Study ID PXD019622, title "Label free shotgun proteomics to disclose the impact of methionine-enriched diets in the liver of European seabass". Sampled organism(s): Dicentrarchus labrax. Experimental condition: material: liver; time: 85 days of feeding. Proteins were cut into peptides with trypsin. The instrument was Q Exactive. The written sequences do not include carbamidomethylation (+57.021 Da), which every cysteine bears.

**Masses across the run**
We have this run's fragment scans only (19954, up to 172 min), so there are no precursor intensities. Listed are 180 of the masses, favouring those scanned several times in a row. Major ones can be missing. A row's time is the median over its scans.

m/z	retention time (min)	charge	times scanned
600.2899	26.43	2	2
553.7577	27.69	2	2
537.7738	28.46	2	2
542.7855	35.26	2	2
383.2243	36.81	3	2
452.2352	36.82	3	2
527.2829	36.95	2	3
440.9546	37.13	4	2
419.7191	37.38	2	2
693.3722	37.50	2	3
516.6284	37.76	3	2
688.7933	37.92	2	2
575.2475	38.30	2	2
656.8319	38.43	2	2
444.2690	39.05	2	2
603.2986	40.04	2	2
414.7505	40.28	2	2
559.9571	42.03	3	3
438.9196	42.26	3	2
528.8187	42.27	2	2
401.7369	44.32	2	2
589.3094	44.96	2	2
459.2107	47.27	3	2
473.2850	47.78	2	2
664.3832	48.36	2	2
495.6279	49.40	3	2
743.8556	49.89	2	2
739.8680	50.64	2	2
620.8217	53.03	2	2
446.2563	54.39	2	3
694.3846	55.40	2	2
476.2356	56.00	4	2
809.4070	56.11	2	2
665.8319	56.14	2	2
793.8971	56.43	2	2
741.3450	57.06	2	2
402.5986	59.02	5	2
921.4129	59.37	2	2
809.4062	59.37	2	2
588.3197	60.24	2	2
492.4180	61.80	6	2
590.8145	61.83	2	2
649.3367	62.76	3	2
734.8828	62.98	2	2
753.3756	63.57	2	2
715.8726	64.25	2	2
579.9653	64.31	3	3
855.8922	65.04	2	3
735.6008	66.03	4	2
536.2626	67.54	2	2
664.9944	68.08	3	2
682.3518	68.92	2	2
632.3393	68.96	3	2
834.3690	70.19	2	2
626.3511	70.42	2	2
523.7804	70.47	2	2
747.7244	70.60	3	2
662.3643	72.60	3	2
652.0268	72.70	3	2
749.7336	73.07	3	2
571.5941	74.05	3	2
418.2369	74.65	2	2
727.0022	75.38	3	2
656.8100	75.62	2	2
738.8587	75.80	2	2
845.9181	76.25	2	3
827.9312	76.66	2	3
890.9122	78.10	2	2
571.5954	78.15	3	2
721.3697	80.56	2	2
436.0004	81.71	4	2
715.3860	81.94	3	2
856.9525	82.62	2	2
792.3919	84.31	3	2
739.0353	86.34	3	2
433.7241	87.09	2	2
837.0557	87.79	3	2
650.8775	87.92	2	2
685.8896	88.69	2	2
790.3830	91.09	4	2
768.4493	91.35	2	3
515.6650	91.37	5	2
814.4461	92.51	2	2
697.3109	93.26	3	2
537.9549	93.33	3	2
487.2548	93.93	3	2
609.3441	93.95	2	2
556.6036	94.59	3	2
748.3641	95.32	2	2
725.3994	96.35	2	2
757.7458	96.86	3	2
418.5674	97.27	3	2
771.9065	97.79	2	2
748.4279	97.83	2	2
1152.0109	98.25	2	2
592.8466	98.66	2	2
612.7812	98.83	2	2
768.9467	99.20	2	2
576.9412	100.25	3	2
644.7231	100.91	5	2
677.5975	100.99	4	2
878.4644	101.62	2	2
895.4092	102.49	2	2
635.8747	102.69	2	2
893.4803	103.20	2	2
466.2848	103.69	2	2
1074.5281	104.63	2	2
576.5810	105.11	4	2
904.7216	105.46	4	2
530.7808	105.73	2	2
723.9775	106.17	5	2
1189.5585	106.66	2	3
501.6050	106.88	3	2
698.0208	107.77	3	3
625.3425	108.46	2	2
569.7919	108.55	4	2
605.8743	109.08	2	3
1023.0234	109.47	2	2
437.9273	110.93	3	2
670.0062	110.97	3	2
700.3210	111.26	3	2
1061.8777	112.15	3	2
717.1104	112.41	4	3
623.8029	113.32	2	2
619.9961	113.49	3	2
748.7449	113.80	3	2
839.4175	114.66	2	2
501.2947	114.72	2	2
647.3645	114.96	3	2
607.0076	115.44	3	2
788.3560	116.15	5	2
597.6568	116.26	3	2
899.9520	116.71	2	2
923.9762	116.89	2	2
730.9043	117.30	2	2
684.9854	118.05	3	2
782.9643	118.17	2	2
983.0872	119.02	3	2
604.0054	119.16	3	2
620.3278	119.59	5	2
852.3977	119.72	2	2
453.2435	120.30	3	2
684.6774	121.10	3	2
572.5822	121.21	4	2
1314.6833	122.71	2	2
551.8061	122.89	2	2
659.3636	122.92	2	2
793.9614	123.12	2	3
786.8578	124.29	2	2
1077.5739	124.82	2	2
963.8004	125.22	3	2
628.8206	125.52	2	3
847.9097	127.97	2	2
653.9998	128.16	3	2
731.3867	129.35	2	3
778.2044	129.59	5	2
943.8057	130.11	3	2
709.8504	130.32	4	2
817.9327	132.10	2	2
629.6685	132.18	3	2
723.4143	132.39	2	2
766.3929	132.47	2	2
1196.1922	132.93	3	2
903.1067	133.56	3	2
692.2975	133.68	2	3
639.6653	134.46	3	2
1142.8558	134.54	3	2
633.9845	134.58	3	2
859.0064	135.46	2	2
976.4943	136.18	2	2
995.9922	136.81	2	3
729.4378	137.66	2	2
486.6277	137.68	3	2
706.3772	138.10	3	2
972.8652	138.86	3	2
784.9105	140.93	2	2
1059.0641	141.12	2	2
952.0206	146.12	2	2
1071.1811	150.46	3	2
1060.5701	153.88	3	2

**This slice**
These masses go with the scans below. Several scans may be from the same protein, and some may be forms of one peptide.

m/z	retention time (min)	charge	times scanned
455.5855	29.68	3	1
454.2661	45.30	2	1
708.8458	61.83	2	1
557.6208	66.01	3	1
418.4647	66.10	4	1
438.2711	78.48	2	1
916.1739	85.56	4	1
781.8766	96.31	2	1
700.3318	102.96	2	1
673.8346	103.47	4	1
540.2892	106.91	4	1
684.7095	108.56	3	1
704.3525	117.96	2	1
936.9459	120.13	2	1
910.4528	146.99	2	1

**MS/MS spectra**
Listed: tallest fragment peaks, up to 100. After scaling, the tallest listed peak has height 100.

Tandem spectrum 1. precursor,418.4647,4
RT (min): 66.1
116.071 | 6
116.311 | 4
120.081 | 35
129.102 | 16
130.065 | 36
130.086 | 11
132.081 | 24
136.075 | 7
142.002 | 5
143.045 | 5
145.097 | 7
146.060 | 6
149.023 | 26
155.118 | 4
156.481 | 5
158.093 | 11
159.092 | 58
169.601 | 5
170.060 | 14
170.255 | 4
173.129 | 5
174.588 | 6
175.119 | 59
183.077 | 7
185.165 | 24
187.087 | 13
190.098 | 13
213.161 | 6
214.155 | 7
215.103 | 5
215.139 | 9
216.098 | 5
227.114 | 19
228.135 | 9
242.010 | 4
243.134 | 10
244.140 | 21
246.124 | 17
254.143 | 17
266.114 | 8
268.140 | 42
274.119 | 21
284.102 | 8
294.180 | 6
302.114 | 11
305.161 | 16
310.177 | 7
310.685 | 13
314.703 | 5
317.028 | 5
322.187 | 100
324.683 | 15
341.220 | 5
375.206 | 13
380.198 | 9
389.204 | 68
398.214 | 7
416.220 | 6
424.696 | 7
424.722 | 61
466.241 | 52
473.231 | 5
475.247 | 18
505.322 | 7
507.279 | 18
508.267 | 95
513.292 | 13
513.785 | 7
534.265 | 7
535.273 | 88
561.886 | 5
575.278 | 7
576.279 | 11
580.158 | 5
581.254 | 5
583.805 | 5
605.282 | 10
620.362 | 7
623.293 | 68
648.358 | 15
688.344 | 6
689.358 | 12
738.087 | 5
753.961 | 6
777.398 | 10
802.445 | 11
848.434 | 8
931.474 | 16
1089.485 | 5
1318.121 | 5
Candidate: SRPGHLEATVDWFR (0.99)
Source protein: inorganic diphosphatase (ppa2, A0A8C4EEG3)
Fragment matches: 120.081 immonium F, 158.093 y1-NH3, 159.092 immonium W, 175.119 y1, 215.103 VD internal, 215.139 LE-CO internal, 227.114 b2-NH3, 243.134 LE internal, 244.140 b2, 246.124 y3-NH3++, 268.140 b5++, 274.119 DW-CO internal, 302.114 DW internal, 305.161 y2-NH3, 322.187 y2, 324.683 b6++, 389.204 b7++, 398.214 b4, 424.722 b8++, 466.241 b9-H2O++, 475.247 b9++, 507.279 a5, 508.267 y3, 534.265 PGHLE internal, 535.273 b5, 605.282 y4-H2O, 620.362 a6, 623.293 y4, 648.358 b6, 777.398 b7, 848.434 b8, 931.474 b9-H2O

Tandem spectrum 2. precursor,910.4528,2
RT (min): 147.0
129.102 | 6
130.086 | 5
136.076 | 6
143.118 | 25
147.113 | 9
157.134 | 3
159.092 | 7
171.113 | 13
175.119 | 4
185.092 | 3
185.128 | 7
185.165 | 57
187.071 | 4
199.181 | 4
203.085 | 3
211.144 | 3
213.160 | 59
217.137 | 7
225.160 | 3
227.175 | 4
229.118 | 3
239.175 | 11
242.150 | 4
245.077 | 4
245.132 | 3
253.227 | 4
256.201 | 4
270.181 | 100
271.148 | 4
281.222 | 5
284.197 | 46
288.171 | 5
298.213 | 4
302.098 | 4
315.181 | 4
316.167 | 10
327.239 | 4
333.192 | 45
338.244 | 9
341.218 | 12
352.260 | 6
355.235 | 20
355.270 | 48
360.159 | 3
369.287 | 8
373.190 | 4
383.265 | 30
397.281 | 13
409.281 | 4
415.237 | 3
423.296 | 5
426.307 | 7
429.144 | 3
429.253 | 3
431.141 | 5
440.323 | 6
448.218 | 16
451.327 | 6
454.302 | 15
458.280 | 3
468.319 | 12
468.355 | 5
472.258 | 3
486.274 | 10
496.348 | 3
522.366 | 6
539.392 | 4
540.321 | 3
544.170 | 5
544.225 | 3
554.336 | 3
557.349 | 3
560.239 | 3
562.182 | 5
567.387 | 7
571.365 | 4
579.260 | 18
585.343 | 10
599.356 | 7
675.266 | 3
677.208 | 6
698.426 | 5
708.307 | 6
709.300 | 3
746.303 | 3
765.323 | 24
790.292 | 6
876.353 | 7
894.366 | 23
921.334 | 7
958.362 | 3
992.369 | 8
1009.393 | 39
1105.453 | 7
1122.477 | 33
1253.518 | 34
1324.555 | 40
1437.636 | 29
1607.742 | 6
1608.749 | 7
Candidate: VLGILAMIDEGEMDWK (0.99)
Source protein: inorganic diphosphatase (ppa2, A0A8C4EEG3)
Fragment matches: 129.102 y1-H2O, 130.086 y1-NH3, 143.118 LG-CO internal, 147.113 y1, 157.134 LA-CO internal, 159.092 immonium W, 171.113 LG internal, 185.128 LA internal, 185.165 a2, 187.071 EG internal, 199.181 IL-CO internal, 203.085 AM internal, 213.160 b2, 217.137 MI-CO internal, 227.175 IL internal, 229.118 ID internal, 245.077 DE internal, 245.132 MI internal, 270.181 b3, 284.197 LGI internal, 298.213 ILA internal, 302.098 DEG internal, 315.181 y2-H2O, 316.167 y2-NH3, 333.192 y2, 355.235 GILA internal, 355.270 a4, 360.159 MID internal, 383.265 b4, 397.281 LGIL internal, 429.253 ILAM internal, 431.141 DEGE internal, 448.218 y3, 468.355 a5, 496.348 b5, 539.392 a6, 567.387 b6, 579.260 y4, 698.426 b7, 708.307 y5, 765.323 y6, 876.353 y7-H2O, 894.366 y7, 992.369 y8-NH3, 1009.393 y8, 1105.453 y9-NH3, 1122.477 y9, 1253.518 y10, 1324.555 y11, 1437.636 y12, 1607.742 y14, 1608.749 y14 isotope

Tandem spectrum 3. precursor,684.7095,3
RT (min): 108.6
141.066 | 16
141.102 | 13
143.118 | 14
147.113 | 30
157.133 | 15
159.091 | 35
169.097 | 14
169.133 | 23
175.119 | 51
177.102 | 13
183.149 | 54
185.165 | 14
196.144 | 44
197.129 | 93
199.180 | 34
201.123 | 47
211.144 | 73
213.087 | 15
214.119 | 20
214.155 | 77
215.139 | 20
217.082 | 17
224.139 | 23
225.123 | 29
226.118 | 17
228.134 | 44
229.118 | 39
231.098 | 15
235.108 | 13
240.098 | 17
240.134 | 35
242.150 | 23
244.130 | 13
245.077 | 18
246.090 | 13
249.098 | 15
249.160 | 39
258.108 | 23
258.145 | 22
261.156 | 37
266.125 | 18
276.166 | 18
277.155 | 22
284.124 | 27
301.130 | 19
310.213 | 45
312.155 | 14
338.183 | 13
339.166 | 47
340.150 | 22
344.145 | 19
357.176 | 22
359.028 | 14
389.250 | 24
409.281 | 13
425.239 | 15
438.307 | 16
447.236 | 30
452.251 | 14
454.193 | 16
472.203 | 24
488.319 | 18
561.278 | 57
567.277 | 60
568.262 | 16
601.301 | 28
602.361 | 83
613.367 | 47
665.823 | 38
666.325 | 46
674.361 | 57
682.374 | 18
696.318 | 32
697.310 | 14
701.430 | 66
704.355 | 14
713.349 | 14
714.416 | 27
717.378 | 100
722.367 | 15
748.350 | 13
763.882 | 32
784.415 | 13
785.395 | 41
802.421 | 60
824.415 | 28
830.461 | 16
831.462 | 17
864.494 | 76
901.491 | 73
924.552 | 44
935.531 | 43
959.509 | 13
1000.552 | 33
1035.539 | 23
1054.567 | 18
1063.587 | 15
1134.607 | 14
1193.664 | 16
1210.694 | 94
Candidate: QLDLDEKPLVVQLNWNK (0.99)
Source protein: Afadin (A0A8C4EHW9)
Fragment matches: 147.113 y1, 159.091 immonium W, 214.155 a2, 224.139 b2-H2O, 225.123 b2-NH3, 242.150 b2, 244.130 y2-NH3, 261.156 y2, 310.213 PLV internal, 339.166 b3-H2O, 340.150 b3-NH3, 344.145 DLD internal, 357.176 b3, 409.281 PLVV internal, 438.307 KPLV internal, 447.236 y3, 452.251 b4-H2O, 561.278 y4, 567.277 b5-H2O, 568.262 b5-NH3, 674.361 y5, 696.318 b6-H2O, 697.310 b6-NH3, 785.395 y6-NH3, 802.421 y6, 824.415 b7-H2O, 901.491 y7, 1000.552 y8, 1035.539 b9-NH3, 1134.607 b10-NH3, 1193.664 y10-NH3, 1210.694 y10
Probable second peptide in the scan: LYLDQDLTQELPADSTVK, 3+, precursor 683.68. Ions: 277.155 b2, 717.378 y7, 748.350 b6, 830.461 y8, 959.509 y9

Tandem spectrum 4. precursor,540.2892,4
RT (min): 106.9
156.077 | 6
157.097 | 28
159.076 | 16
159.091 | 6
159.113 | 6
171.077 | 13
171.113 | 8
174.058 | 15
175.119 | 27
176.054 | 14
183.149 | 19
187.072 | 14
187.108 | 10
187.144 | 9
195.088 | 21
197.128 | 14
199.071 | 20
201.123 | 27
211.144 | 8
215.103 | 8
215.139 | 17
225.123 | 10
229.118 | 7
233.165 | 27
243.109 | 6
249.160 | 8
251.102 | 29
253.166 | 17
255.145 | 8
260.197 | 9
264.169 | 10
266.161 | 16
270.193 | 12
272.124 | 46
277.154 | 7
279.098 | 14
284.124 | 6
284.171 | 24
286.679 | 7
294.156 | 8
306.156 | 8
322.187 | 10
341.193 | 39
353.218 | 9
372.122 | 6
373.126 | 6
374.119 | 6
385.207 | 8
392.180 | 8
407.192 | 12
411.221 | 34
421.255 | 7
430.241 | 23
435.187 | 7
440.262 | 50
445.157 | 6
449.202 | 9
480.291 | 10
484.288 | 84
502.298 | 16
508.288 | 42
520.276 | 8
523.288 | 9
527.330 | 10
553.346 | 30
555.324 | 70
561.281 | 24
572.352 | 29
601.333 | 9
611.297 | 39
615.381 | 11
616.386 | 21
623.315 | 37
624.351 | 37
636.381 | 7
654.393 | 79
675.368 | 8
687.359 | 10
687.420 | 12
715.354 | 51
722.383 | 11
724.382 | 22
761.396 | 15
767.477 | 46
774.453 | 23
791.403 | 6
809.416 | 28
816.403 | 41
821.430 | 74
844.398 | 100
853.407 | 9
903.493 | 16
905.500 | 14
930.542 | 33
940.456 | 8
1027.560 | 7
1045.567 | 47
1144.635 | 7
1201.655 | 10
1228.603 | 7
Candidate: IRVDACELGVDYLTIVGHK (0.99)
Source protein: Selenocysteine lyase (A0A8C4HXP0)
Fragment matches: 253.166 b2-NH3, 266.161 y2-H2O, 270.193 b2, 272.124 GVD internal, 284.171 y2, 294.156 VGH internal, 341.193 y3, 385.207 LGVD internal, 392.180 DYL internal, 435.187 GVDY internal, 440.262 y4, 484.288 b4, 523.288 y9++, 527.330 a5, 553.346 y5, 555.324 b5, 601.333 y11++, 636.381 y6-H2O, 654.393 y6, 687.359 a6, 715.354 b6, 767.477 y7, 816.403 a7, 844.398 b7, 930.542 y8, 940.456 b8-NH3, 1027.560 y9-H2O, 1045.567 y9, 1144.635 y10, 1201.655 y11, 1228.603 b11

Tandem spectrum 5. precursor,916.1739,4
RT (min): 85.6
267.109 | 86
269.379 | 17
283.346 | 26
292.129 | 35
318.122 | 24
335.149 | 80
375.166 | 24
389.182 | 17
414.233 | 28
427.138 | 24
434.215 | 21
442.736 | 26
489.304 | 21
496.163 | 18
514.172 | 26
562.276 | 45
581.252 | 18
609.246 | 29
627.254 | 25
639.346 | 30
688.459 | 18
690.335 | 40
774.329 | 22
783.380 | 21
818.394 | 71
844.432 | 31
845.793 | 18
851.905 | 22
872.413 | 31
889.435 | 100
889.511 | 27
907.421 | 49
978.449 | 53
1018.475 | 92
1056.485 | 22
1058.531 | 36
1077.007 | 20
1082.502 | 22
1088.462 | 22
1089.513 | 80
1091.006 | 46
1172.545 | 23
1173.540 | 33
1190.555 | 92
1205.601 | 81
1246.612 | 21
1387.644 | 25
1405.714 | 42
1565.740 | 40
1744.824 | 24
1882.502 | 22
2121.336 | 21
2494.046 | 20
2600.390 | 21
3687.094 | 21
Candidate: KGVEPQPNFIDHMSYPDPGAYQTAEAQQQVCR (0.90)
Source protein: MHC class II antigen alpha chain (Dila-DAA, Q06KB4)
Fragment matches: 292.129 YQ internal, 318.122 y2-NH3, 335.149 y2, 389.182 PGAY internal, 414.233 b4, 434.215 y3, 562.276 y4, 639.346 b6, 690.335 y5, 818.394 y6, 872.413 b15++, 889.435 y7, 978.449 b17++, 1018.475 y8, 1082.502 b20-NH3++, 1089.513 y9, 1091.006 b20++, 1172.545 b21++, 1173.540 y10-NH3, 1190.555 y10

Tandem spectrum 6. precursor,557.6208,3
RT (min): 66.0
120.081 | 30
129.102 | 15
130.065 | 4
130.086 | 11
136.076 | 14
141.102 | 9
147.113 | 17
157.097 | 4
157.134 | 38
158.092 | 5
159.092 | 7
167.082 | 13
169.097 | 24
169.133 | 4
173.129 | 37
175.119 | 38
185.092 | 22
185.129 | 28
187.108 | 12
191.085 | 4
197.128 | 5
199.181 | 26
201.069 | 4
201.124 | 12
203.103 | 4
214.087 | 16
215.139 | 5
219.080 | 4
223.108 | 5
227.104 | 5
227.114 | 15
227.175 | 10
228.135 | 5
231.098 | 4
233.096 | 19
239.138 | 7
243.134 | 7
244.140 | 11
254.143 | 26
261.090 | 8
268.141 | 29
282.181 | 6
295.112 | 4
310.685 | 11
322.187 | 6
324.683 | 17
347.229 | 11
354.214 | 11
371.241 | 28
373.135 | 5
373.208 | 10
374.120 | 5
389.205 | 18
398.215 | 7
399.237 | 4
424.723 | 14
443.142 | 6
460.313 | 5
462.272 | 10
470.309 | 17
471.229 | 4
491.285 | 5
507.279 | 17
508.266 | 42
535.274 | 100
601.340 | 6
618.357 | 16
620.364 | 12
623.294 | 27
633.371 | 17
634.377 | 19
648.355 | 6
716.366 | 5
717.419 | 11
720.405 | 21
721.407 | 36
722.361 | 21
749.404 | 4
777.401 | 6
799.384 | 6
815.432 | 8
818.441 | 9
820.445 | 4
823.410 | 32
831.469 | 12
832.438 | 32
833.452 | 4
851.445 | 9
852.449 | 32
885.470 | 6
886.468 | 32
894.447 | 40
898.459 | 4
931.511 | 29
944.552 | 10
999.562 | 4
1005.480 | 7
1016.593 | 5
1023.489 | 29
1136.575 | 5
The same neutral mass as scan 1, in a different charge state and at about the same time. Recurring here: scan 1's b6++, b7, b7++, b8++, y1, y2, y3 and y4.
Candidate: SRPGHLEATVDWFR (0.99)
Source protein: inorganic diphosphatase (ppa2, A0A8C4EEG3)
Fragment matches: 120.081 immonium F, 158.092 y1-NH3, 159.092 immonium W, 175.119 y1, 227.114 b2-NH3, 244.140 b2, 268.141 b5++, 322.187 y2, 324.683 b6++, 389.205 b7++, 398.215 b4, 424.723 b8++, 507.279 a5, 508.266 y3, 535.274 b5, 620.364 a6, 623.294 y4, 648.355 b6, 722.361 y5, 749.404 a7, 777.401 b7, 823.410 y6, 894.447 y7, 1005.480 y8-H2O, 1023.489 y8, 1136.575 y9

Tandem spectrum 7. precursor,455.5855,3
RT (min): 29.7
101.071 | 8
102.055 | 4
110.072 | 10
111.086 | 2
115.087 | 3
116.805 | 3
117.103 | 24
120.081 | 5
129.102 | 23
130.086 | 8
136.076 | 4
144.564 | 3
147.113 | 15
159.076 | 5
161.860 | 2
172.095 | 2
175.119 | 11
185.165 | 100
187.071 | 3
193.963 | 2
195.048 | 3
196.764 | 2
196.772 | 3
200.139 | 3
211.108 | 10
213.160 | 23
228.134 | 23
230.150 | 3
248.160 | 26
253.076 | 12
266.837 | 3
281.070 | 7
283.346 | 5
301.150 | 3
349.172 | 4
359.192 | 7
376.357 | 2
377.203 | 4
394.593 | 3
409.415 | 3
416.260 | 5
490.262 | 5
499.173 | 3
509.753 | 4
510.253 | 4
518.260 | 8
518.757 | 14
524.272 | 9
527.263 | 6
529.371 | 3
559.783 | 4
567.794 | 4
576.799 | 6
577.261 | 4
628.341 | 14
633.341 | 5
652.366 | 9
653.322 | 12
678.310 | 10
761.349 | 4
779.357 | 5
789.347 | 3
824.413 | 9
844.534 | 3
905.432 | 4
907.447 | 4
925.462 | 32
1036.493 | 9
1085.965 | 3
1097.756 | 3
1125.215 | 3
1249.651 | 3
Candidate: VIVQTGDKFETK (0.99)
Source protein: Cellular retinoic acid-binding protein 1 (RBP2, A0A8P4K162)
Fragment matches: 101.071 immonium Q, 102.055 immonium E, 120.081 immonium F, 129.102 y1-H2O, 130.086 y1-NH3, 147.113 y1, 159.076 TG internal, 185.165 a2, 200.139 VQ-CO internal, 213.160 b2, 228.134 VQ internal, 230.150 y2-H2O, 248.160 y2, 301.150 GDK internal, 359.192 y3-H2O, 377.203 y3, 518.260 y9-H2O++, 524.272 y4, 527.263 y9++, 567.794 y10-H2O++, 576.799 y10++, 633.341 y11++, 652.366 y5, 824.413 y7, 907.447 y8-H2O, 925.462 y8, 1036.493 y9-NH3

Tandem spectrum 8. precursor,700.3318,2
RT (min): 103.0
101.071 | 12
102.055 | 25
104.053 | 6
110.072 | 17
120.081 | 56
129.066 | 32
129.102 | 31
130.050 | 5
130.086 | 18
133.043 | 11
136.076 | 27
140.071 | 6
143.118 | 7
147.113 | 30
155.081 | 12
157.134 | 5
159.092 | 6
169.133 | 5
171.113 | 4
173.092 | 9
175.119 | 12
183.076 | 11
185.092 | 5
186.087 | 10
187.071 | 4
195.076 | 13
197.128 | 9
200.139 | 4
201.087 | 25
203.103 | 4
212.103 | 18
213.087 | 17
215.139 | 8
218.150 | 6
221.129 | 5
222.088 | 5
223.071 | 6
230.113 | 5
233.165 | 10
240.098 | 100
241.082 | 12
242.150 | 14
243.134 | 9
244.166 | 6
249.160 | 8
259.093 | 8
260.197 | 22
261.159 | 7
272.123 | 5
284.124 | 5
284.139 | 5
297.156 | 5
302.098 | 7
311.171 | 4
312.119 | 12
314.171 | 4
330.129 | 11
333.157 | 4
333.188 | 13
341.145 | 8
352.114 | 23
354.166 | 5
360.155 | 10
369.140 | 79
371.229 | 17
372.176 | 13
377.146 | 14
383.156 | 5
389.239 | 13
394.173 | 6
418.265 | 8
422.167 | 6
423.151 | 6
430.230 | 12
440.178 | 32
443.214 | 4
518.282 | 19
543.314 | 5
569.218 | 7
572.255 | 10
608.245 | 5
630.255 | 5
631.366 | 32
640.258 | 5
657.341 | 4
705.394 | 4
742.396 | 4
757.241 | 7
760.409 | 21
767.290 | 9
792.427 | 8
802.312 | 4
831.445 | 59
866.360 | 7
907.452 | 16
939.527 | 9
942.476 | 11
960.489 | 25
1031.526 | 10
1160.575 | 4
Candidate: [Gln->pyro-Glu]-QQEAEAELEELK (0.99)
Source protein: Non-muscle caldesmon (cald1a, A0A8C4HGR1)
Fragment matches: 101.071 immonium Q, 102.055 immonium E, 129.102 y1-H2O, 130.086 y1-NH3, 147.113 y1, 173.092 EA-CO internal, 183.076 EA-H2O internal, 201.087 EA internal, 212.103 a2, 215.139 EL-CO internal, 222.088 b2-H2O, 223.071 b2-NH3, 240.098 b2, 241.082 EE-H2O internal, 243.134 EL internal, 259.093 EE internal, 260.197 y2, 272.123 AEA internal, 312.119 EAE-H2O internal, 314.171 AEL internal, 330.129 EAE internal, 341.145 a3, 352.114 b3-NH3, 354.166 ELE-H2O internal, 369.140 b3, 371.229 y3-H2O, 372.176 ELE internal, 389.239 y3, 422.167 b4-H2O, 423.151 b4-NH3, 440.178 b4, 443.214 EAEL internal, 518.282 y4, 569.218 b5, 631.366 y5, 640.258 b6, 742.396 y6-H2O, 760.409 y6, 831.445 y7, 942.476 y8-H2O, 960.489 y8, 1031.526 y9, 1160.575 y10

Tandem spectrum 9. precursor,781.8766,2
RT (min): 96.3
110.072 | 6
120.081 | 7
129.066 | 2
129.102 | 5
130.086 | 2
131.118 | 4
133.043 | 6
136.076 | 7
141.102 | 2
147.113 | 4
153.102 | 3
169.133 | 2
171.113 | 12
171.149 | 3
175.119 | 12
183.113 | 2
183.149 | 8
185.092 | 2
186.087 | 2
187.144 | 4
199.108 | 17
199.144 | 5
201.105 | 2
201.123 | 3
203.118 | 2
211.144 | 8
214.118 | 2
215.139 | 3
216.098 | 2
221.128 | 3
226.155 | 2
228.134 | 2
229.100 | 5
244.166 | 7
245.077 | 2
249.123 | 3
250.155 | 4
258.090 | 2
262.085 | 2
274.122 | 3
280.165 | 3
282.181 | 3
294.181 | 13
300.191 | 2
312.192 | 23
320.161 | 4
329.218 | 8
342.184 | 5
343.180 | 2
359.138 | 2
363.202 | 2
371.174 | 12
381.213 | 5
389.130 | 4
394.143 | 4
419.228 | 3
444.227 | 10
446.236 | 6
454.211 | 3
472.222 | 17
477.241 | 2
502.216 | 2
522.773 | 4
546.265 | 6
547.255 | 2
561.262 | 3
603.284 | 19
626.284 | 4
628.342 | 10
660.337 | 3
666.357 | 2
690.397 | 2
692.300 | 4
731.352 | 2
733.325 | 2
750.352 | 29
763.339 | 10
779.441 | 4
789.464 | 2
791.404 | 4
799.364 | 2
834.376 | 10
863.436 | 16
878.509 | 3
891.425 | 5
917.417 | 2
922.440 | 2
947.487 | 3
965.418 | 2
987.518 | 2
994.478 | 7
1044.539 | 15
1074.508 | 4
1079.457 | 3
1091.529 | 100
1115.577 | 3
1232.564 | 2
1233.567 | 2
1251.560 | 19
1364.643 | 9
Candidate: TPLCPMLFGGGQER (0.99)
Source protein: Selenocysteine lyase (A0A8C4HXP0)
Fragment matches: 120.081 immonium F, 133.043 immonium C(cam), 171.113 a2, 175.119 y1, 183.149 PL-CO internal, 186.087 GQ internal, 199.108 b2, 201.105 PM-CO internal, 211.144 PL internal, 229.100 PM internal, 258.090 CP internal, 274.122 LC internal, 294.181 b3-H2O, 312.192 b3, 342.184 PML internal, 371.174 PLC internal, 389.130 CPM internal, 444.227 a4, 454.211 b4-H2O, 472.222 b4, 502.216 LCPM internal, 546.265 y5, 603.284 y6, 626.284 y11++, 731.352 y13++, 733.325 y7-NH3, 750.352 y7, 863.436 y8, 994.478 y9, 1074.508 b10, 1091.529 y10, 1251.560 y11, 1364.643 y12

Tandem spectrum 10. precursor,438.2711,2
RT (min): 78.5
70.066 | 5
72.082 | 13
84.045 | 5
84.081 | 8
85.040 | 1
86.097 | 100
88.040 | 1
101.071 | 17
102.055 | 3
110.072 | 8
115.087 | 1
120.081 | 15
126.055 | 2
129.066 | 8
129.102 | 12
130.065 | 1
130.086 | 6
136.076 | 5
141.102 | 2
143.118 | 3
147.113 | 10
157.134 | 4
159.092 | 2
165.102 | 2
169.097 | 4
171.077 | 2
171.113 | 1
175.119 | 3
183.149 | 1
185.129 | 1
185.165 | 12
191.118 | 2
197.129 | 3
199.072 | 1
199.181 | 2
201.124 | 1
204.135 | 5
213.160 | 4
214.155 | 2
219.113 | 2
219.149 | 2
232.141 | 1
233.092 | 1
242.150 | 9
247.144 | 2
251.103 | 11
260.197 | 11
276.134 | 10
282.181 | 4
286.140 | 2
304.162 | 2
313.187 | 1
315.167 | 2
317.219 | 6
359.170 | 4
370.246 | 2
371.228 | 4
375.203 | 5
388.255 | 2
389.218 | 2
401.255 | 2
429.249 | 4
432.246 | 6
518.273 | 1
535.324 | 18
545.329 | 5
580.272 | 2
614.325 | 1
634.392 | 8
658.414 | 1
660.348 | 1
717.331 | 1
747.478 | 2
Candidate: GALVFQLK (0.99)
Source protein: Afadin (A0A8C4EHW9)
Fragment matches: 72.082 immonium V, 84.045 immonium Q-NH3, 84.081 immonium K-NH3, 86.097 immonium L/I, 101.071 a2, 120.081 immonium F, 129.066 b2, 129.102 y1-H2O, 130.086 y1-NH3, 147.113 y1, 157.134 AL-CO internal, 185.129 AL internal, 185.165 LV-CO internal, 213.160 LV internal, 214.155 a3, 219.149 VF-CO internal, 242.150 b3, 247.144 VF internal, 260.197 y2, 276.134 FQ internal, 370.246 y3-H2O, 371.228 y3-NH3, 375.203 VFQ internal, 388.255 y3, 389.218 FQL internal, 535.324 y4, 634.392 y5, 747.478 y6

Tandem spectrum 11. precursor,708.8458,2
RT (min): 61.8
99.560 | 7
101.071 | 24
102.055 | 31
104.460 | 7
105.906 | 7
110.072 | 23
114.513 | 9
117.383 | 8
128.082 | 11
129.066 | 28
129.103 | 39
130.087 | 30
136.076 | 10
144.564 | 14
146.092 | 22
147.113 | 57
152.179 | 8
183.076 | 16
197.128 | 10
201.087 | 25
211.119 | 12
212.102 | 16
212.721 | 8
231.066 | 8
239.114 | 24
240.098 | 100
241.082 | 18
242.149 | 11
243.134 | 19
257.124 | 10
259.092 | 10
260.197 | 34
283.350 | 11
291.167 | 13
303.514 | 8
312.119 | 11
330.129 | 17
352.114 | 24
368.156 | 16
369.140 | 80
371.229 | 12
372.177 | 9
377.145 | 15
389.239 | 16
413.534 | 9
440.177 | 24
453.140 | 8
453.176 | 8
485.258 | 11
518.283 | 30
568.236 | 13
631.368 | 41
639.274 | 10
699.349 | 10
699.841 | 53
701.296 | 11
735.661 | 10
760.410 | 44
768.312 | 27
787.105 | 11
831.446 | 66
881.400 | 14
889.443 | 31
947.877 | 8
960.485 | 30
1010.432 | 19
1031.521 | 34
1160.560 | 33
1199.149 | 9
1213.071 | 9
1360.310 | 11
Compared with scan 8, this peptide measures about 17.03 Da heavier. The peaks in common include scan 8's y3, y4, y5, y6, y7, y8, y9 and y10. Shifted by that mass: that scan's b2 to 257.124.
Candidate: QQEAEAELEELK (0.99)
Source protein: Non-muscle caldesmon (cald1a, A0A8C4HGR1)
Fragment matches: 101.071 a1, 102.055 immonium E, 129.103 y1-H2O, 130.087 y1-NH3, 147.113 y1, 183.076 EA-H2O internal, 201.087 EA internal, 239.114 b2-H2O, 240.098 b2-NH3, 241.082 EE-H2O internal, 243.134 EL internal, 257.124 b2, 259.092 EE internal, 260.197 y2, 312.119 EAE-H2O internal, 330.129 EAE internal, 368.156 b3-H2O, 369.140 b3-NH3, 371.229 y3-H2O, 372.177 ELE internal, 389.239 y3, 440.177 b4-NH3, 485.258 LEEL internal, 518.283 y4, 568.236 b5-H2O, 631.368 y5, 639.274 b6-H2O, 699.841 p-H2O++, 760.410 y6, 768.312 b7-H2O, 831.446 y7, 881.400 b8-H2O, 960.485 y8, 1010.432 b9-H2O, 1031.521 y9, 1160.560 y10

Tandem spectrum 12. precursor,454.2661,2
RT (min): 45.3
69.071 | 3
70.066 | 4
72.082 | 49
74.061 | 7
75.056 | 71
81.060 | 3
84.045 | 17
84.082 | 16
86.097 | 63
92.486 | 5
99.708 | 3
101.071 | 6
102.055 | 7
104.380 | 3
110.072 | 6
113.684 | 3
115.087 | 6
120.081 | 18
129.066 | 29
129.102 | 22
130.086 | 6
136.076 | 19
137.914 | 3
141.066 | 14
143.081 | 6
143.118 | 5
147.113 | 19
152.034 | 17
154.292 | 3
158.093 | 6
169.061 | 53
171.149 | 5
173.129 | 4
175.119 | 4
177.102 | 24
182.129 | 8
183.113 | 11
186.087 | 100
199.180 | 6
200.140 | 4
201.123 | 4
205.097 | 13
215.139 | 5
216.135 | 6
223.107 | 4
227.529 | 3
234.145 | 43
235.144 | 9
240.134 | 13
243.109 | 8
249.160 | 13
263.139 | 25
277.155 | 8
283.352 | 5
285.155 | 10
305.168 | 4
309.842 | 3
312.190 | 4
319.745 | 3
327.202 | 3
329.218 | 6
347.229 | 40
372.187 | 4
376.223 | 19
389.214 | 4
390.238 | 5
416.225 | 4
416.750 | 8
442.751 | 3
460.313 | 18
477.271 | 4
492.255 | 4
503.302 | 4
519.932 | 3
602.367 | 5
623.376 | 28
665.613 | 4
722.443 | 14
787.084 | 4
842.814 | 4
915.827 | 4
Candidate: GQVYILSK (0.99)
Source protein: Elongation factor Tu (tufm, A0A8P4GFF2)
Fragment matches: 72.082 immonium V, 84.045 immonium Q-NH3, 84.082 immonium K-NH3, 86.097 immonium L/I, 101.071 immonium Q, 129.102 y1-H2O, 130.086 y1-NH3, 136.076 immonium Y, 147.113 y1, 158.093 a2, 169.061 b2-NH3, 173.129 LS-CO internal, 183.113 LS-H2O internal, 186.087 b2, 201.123 LS internal, 216.135 y2-H2O, 234.145 y2, 235.144 VY-CO internal, 249.160 YI-CO internal, 263.139 VY internal, 277.155 YI internal, 285.155 b3, 312.190 y5++, 329.218 y3-H2O, 347.229 y3, 376.223 VYI internal, 390.238 YIL internal, 416.750 y7-H2O++, 460.313 y4, 477.271 YILS internal, 623.376 y5, 722.443 y6

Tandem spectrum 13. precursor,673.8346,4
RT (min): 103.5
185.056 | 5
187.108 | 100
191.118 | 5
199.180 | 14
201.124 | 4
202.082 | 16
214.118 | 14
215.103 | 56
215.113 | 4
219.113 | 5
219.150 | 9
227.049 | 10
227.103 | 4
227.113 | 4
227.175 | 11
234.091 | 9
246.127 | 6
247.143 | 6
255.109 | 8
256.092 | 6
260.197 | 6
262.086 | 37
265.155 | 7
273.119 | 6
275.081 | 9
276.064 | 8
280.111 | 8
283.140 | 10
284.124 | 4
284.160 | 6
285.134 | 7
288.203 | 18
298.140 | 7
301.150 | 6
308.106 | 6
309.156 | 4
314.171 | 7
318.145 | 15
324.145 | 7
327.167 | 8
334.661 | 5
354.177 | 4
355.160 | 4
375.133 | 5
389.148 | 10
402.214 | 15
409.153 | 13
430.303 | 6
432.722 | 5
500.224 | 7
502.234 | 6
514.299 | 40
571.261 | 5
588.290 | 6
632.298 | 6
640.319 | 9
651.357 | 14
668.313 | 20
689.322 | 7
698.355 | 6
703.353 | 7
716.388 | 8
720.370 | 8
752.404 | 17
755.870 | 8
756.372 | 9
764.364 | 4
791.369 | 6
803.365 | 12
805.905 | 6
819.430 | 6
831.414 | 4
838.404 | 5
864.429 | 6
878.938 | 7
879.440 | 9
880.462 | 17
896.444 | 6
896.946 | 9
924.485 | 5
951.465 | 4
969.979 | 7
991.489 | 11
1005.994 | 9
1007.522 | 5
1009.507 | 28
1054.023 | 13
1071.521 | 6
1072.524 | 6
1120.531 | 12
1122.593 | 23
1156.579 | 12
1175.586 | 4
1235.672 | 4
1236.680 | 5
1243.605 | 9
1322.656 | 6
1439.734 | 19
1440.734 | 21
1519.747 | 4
Candidate: DVVNSAPAFGSAHPVSPEVDKWHFV (0.99)
Source protein: inorganic diphosphatase (ppa2, A0A8C4EEG3)
Fragment matches: 187.108 a2, 215.103 b2, 247.143 y2-H2O, 255.109 NSA-H2O internal, 265.155 y2, 273.119 NSA internal, 283.140 VNS-H2O internal, 284.160 PVS internal, 301.150 VNS internal, 314.171 b3, 327.167 SAPA internal, 402.214 y3, 588.290 y4, 716.388 y5, 720.370 y12++, 831.414 y6, 896.444 y16++, 896.946 y16++ isotope, 969.979 y17++, 1054.023 y19++, 1156.579 y9, 1243.605 y10, 1439.734 y12, 1440.734 y12 isotope
Probable second peptide in the scan: TCFVDCLIEQTHPEIR, 3+, precursor 673.32. Ions: 262.086 b2, 288.203 y2, 409.153 b3, 514.299 y4, 651.357 y5, 752.404 y6, 880.462 y7, 1009.507 y8, 1122.593 y9, 1235.672 y10

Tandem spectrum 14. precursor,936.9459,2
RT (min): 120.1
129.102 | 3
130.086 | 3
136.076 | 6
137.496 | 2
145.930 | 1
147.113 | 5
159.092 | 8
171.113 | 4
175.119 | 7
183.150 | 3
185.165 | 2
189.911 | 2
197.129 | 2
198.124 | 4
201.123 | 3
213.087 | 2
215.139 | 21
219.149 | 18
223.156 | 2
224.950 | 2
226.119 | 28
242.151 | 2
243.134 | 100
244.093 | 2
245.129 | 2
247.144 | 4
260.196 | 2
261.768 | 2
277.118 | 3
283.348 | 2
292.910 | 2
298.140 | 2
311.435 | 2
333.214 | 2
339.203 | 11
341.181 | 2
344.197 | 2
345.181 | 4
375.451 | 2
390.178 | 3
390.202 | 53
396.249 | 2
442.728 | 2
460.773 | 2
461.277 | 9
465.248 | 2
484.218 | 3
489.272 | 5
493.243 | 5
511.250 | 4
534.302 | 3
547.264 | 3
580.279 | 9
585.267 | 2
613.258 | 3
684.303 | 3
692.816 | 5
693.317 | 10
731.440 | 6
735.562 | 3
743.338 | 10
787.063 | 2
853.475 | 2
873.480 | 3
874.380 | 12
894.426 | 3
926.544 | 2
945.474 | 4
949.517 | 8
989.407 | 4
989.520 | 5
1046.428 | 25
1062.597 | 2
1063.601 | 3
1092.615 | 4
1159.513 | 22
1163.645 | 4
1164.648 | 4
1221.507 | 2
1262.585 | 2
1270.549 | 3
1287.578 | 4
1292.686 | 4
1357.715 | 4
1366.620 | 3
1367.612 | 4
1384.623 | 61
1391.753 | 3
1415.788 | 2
Candidate: LEFVPQLGDMYSCSVK (0.99)
Source protein: a variant or close relative of MHC class II antigen alpha chain (Dila-DAA, Q06KB4)
Fragment matches: 129.102 y1-H2O, 130.086 y1-NH3, 136.076 immonium Y, 147.113 y1, 171.113 LG internal, 197.129 VP internal, 198.124 PQ-CO internal, 215.139 a2, 219.149 FV-CO internal, 226.119 PQ internal, 242.151 QL internal, 243.134 b2, 247.144 FV internal, 277.118 EF internal, 333.214 y3, 339.203 PQL internal, 344.197 FVP internal, 390.202 b3, 461.277 a4, 489.272 b4, 493.243 y4, 511.250 PQLGD internal, 580.279 y5, 684.303 y12-NH3++, 692.816 y12++, 743.338 y6, 874.380 y7, 989.407 y8, 1046.428 y9, 1159.513 y10, 1270.549 y11-NH3, 1287.578 y11, 1366.620 y12-H2O, 1367.612 y12-H2O isotope, 1384.623 y12

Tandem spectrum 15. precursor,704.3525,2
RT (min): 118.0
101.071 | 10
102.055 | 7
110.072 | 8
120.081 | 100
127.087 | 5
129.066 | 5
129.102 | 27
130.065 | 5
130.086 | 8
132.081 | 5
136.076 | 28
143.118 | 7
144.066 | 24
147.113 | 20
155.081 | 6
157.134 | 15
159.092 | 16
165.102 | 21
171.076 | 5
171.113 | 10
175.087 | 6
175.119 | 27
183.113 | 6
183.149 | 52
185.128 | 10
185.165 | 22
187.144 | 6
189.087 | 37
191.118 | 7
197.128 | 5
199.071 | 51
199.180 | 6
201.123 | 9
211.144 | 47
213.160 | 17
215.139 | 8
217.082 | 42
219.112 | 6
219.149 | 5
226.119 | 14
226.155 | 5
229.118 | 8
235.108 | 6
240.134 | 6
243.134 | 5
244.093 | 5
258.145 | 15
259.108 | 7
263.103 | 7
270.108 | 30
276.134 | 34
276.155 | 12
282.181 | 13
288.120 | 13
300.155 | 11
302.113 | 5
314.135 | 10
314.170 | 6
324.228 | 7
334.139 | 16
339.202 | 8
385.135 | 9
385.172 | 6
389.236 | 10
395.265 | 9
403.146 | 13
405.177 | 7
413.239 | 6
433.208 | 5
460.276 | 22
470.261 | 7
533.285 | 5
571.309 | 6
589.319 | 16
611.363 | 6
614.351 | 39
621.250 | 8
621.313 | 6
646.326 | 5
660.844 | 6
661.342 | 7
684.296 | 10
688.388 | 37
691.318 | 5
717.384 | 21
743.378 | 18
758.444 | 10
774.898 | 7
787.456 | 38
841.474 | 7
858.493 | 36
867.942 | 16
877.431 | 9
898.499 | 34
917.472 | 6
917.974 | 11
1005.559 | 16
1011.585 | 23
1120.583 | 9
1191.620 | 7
Candidate: DTADFAVVEALEK (0.99)
Source protein: Afadin (A0A8C4EHW9)
Fragment matches: 102.055 immonium E, 120.081 immonium F, 129.102 y1-H2O, 130.086 y1-NH3, 147.113 y1, 189.087 a2, 199.071 b2-H2O, 217.082 b2, 258.145 y2-H2O, 270.108 b3-H2O, 276.155 y2, 288.120 b3, 300.155 VEA internal, 314.170 EAL internal, 334.139 ADF internal, 385.135 b4-H2O, 389.236 y3, 403.146 b4, 405.177 ADFA internal, 413.239 VEAL internal, 433.208 DFAV internal, 460.276 y4, 571.309 y5-H2O, 589.319 y5, 621.250 b6, 688.388 y6, 787.456 y7, 841.474 y8-NH3, 858.493 y8, 1005.559 y9, 1120.583 y10, 1191.620 y11

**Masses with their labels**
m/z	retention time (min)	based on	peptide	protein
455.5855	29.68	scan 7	VIVQTGDKFETK	RBP2
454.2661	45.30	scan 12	GQVYILSK	tufm
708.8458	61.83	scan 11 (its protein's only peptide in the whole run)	QQEAEAELEELK	cald1a (rests on one peptide)
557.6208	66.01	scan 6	SRPGHLEATVDWFR	ppa2
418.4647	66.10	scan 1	SRPGHLEATVDWFR	ppa2
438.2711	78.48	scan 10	GALVFQLK	Afadin (A0A8C4EHW9)
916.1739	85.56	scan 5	KGVEPQPNFIDHMSYPDPGAYQTAEAQQQVCR	Dila-DAA
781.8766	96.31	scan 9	TPLCPMLFGGGQER	Selenocysteine lyase (A0A8C4HXP0)
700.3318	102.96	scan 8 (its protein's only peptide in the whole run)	[Gln->pyro-Glu]-QQEAEAELEELK	cald1a (rests on one peptide)
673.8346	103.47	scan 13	DVVNSAPAFGSAHPVSPEVDKWHFV	ppa2
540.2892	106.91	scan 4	IRVDACELGVDYLTIVGHK	Selenocysteine lyase (A0A8C4HXP0)
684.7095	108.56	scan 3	QLDLDEKPLVVQLNWNK	Afadin (A0A8C4EHW9)
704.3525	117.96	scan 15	DTADFAVVEALEK	Afadin (A0A8C4EHW9)
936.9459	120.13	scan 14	LEFVPQLGDMYSCSVK	a variant or close relative of Dila-DAA
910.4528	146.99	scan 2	VLGILAMIDEGEMDWK	ppa2

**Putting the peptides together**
- Scans 1, 2, 6 and 13: 3 peptides of inorganic diphosphatase (ppa2, A0A8C4EEG3). These scans cover residues 201-216, 239-252 and 322-346 of its 346 residues.
- Scans 3, 10 and 15: 3 peptides of Afadin (A0A8C4EHW9). These scans cover residues 149-165, 315-327 and 371-378 of its 1988 residues.
- Scans 4 and 9: 2 peptides of Selenocysteine lyase (A0A8C4HXP0). These scans cover residues 255-273 and 291-304 of its 432 residues.
- Scans 5 and 14: 2 peptides of MHC class II antigen alpha chain (Dila-DAA, Q06KB4) or of its close relatives.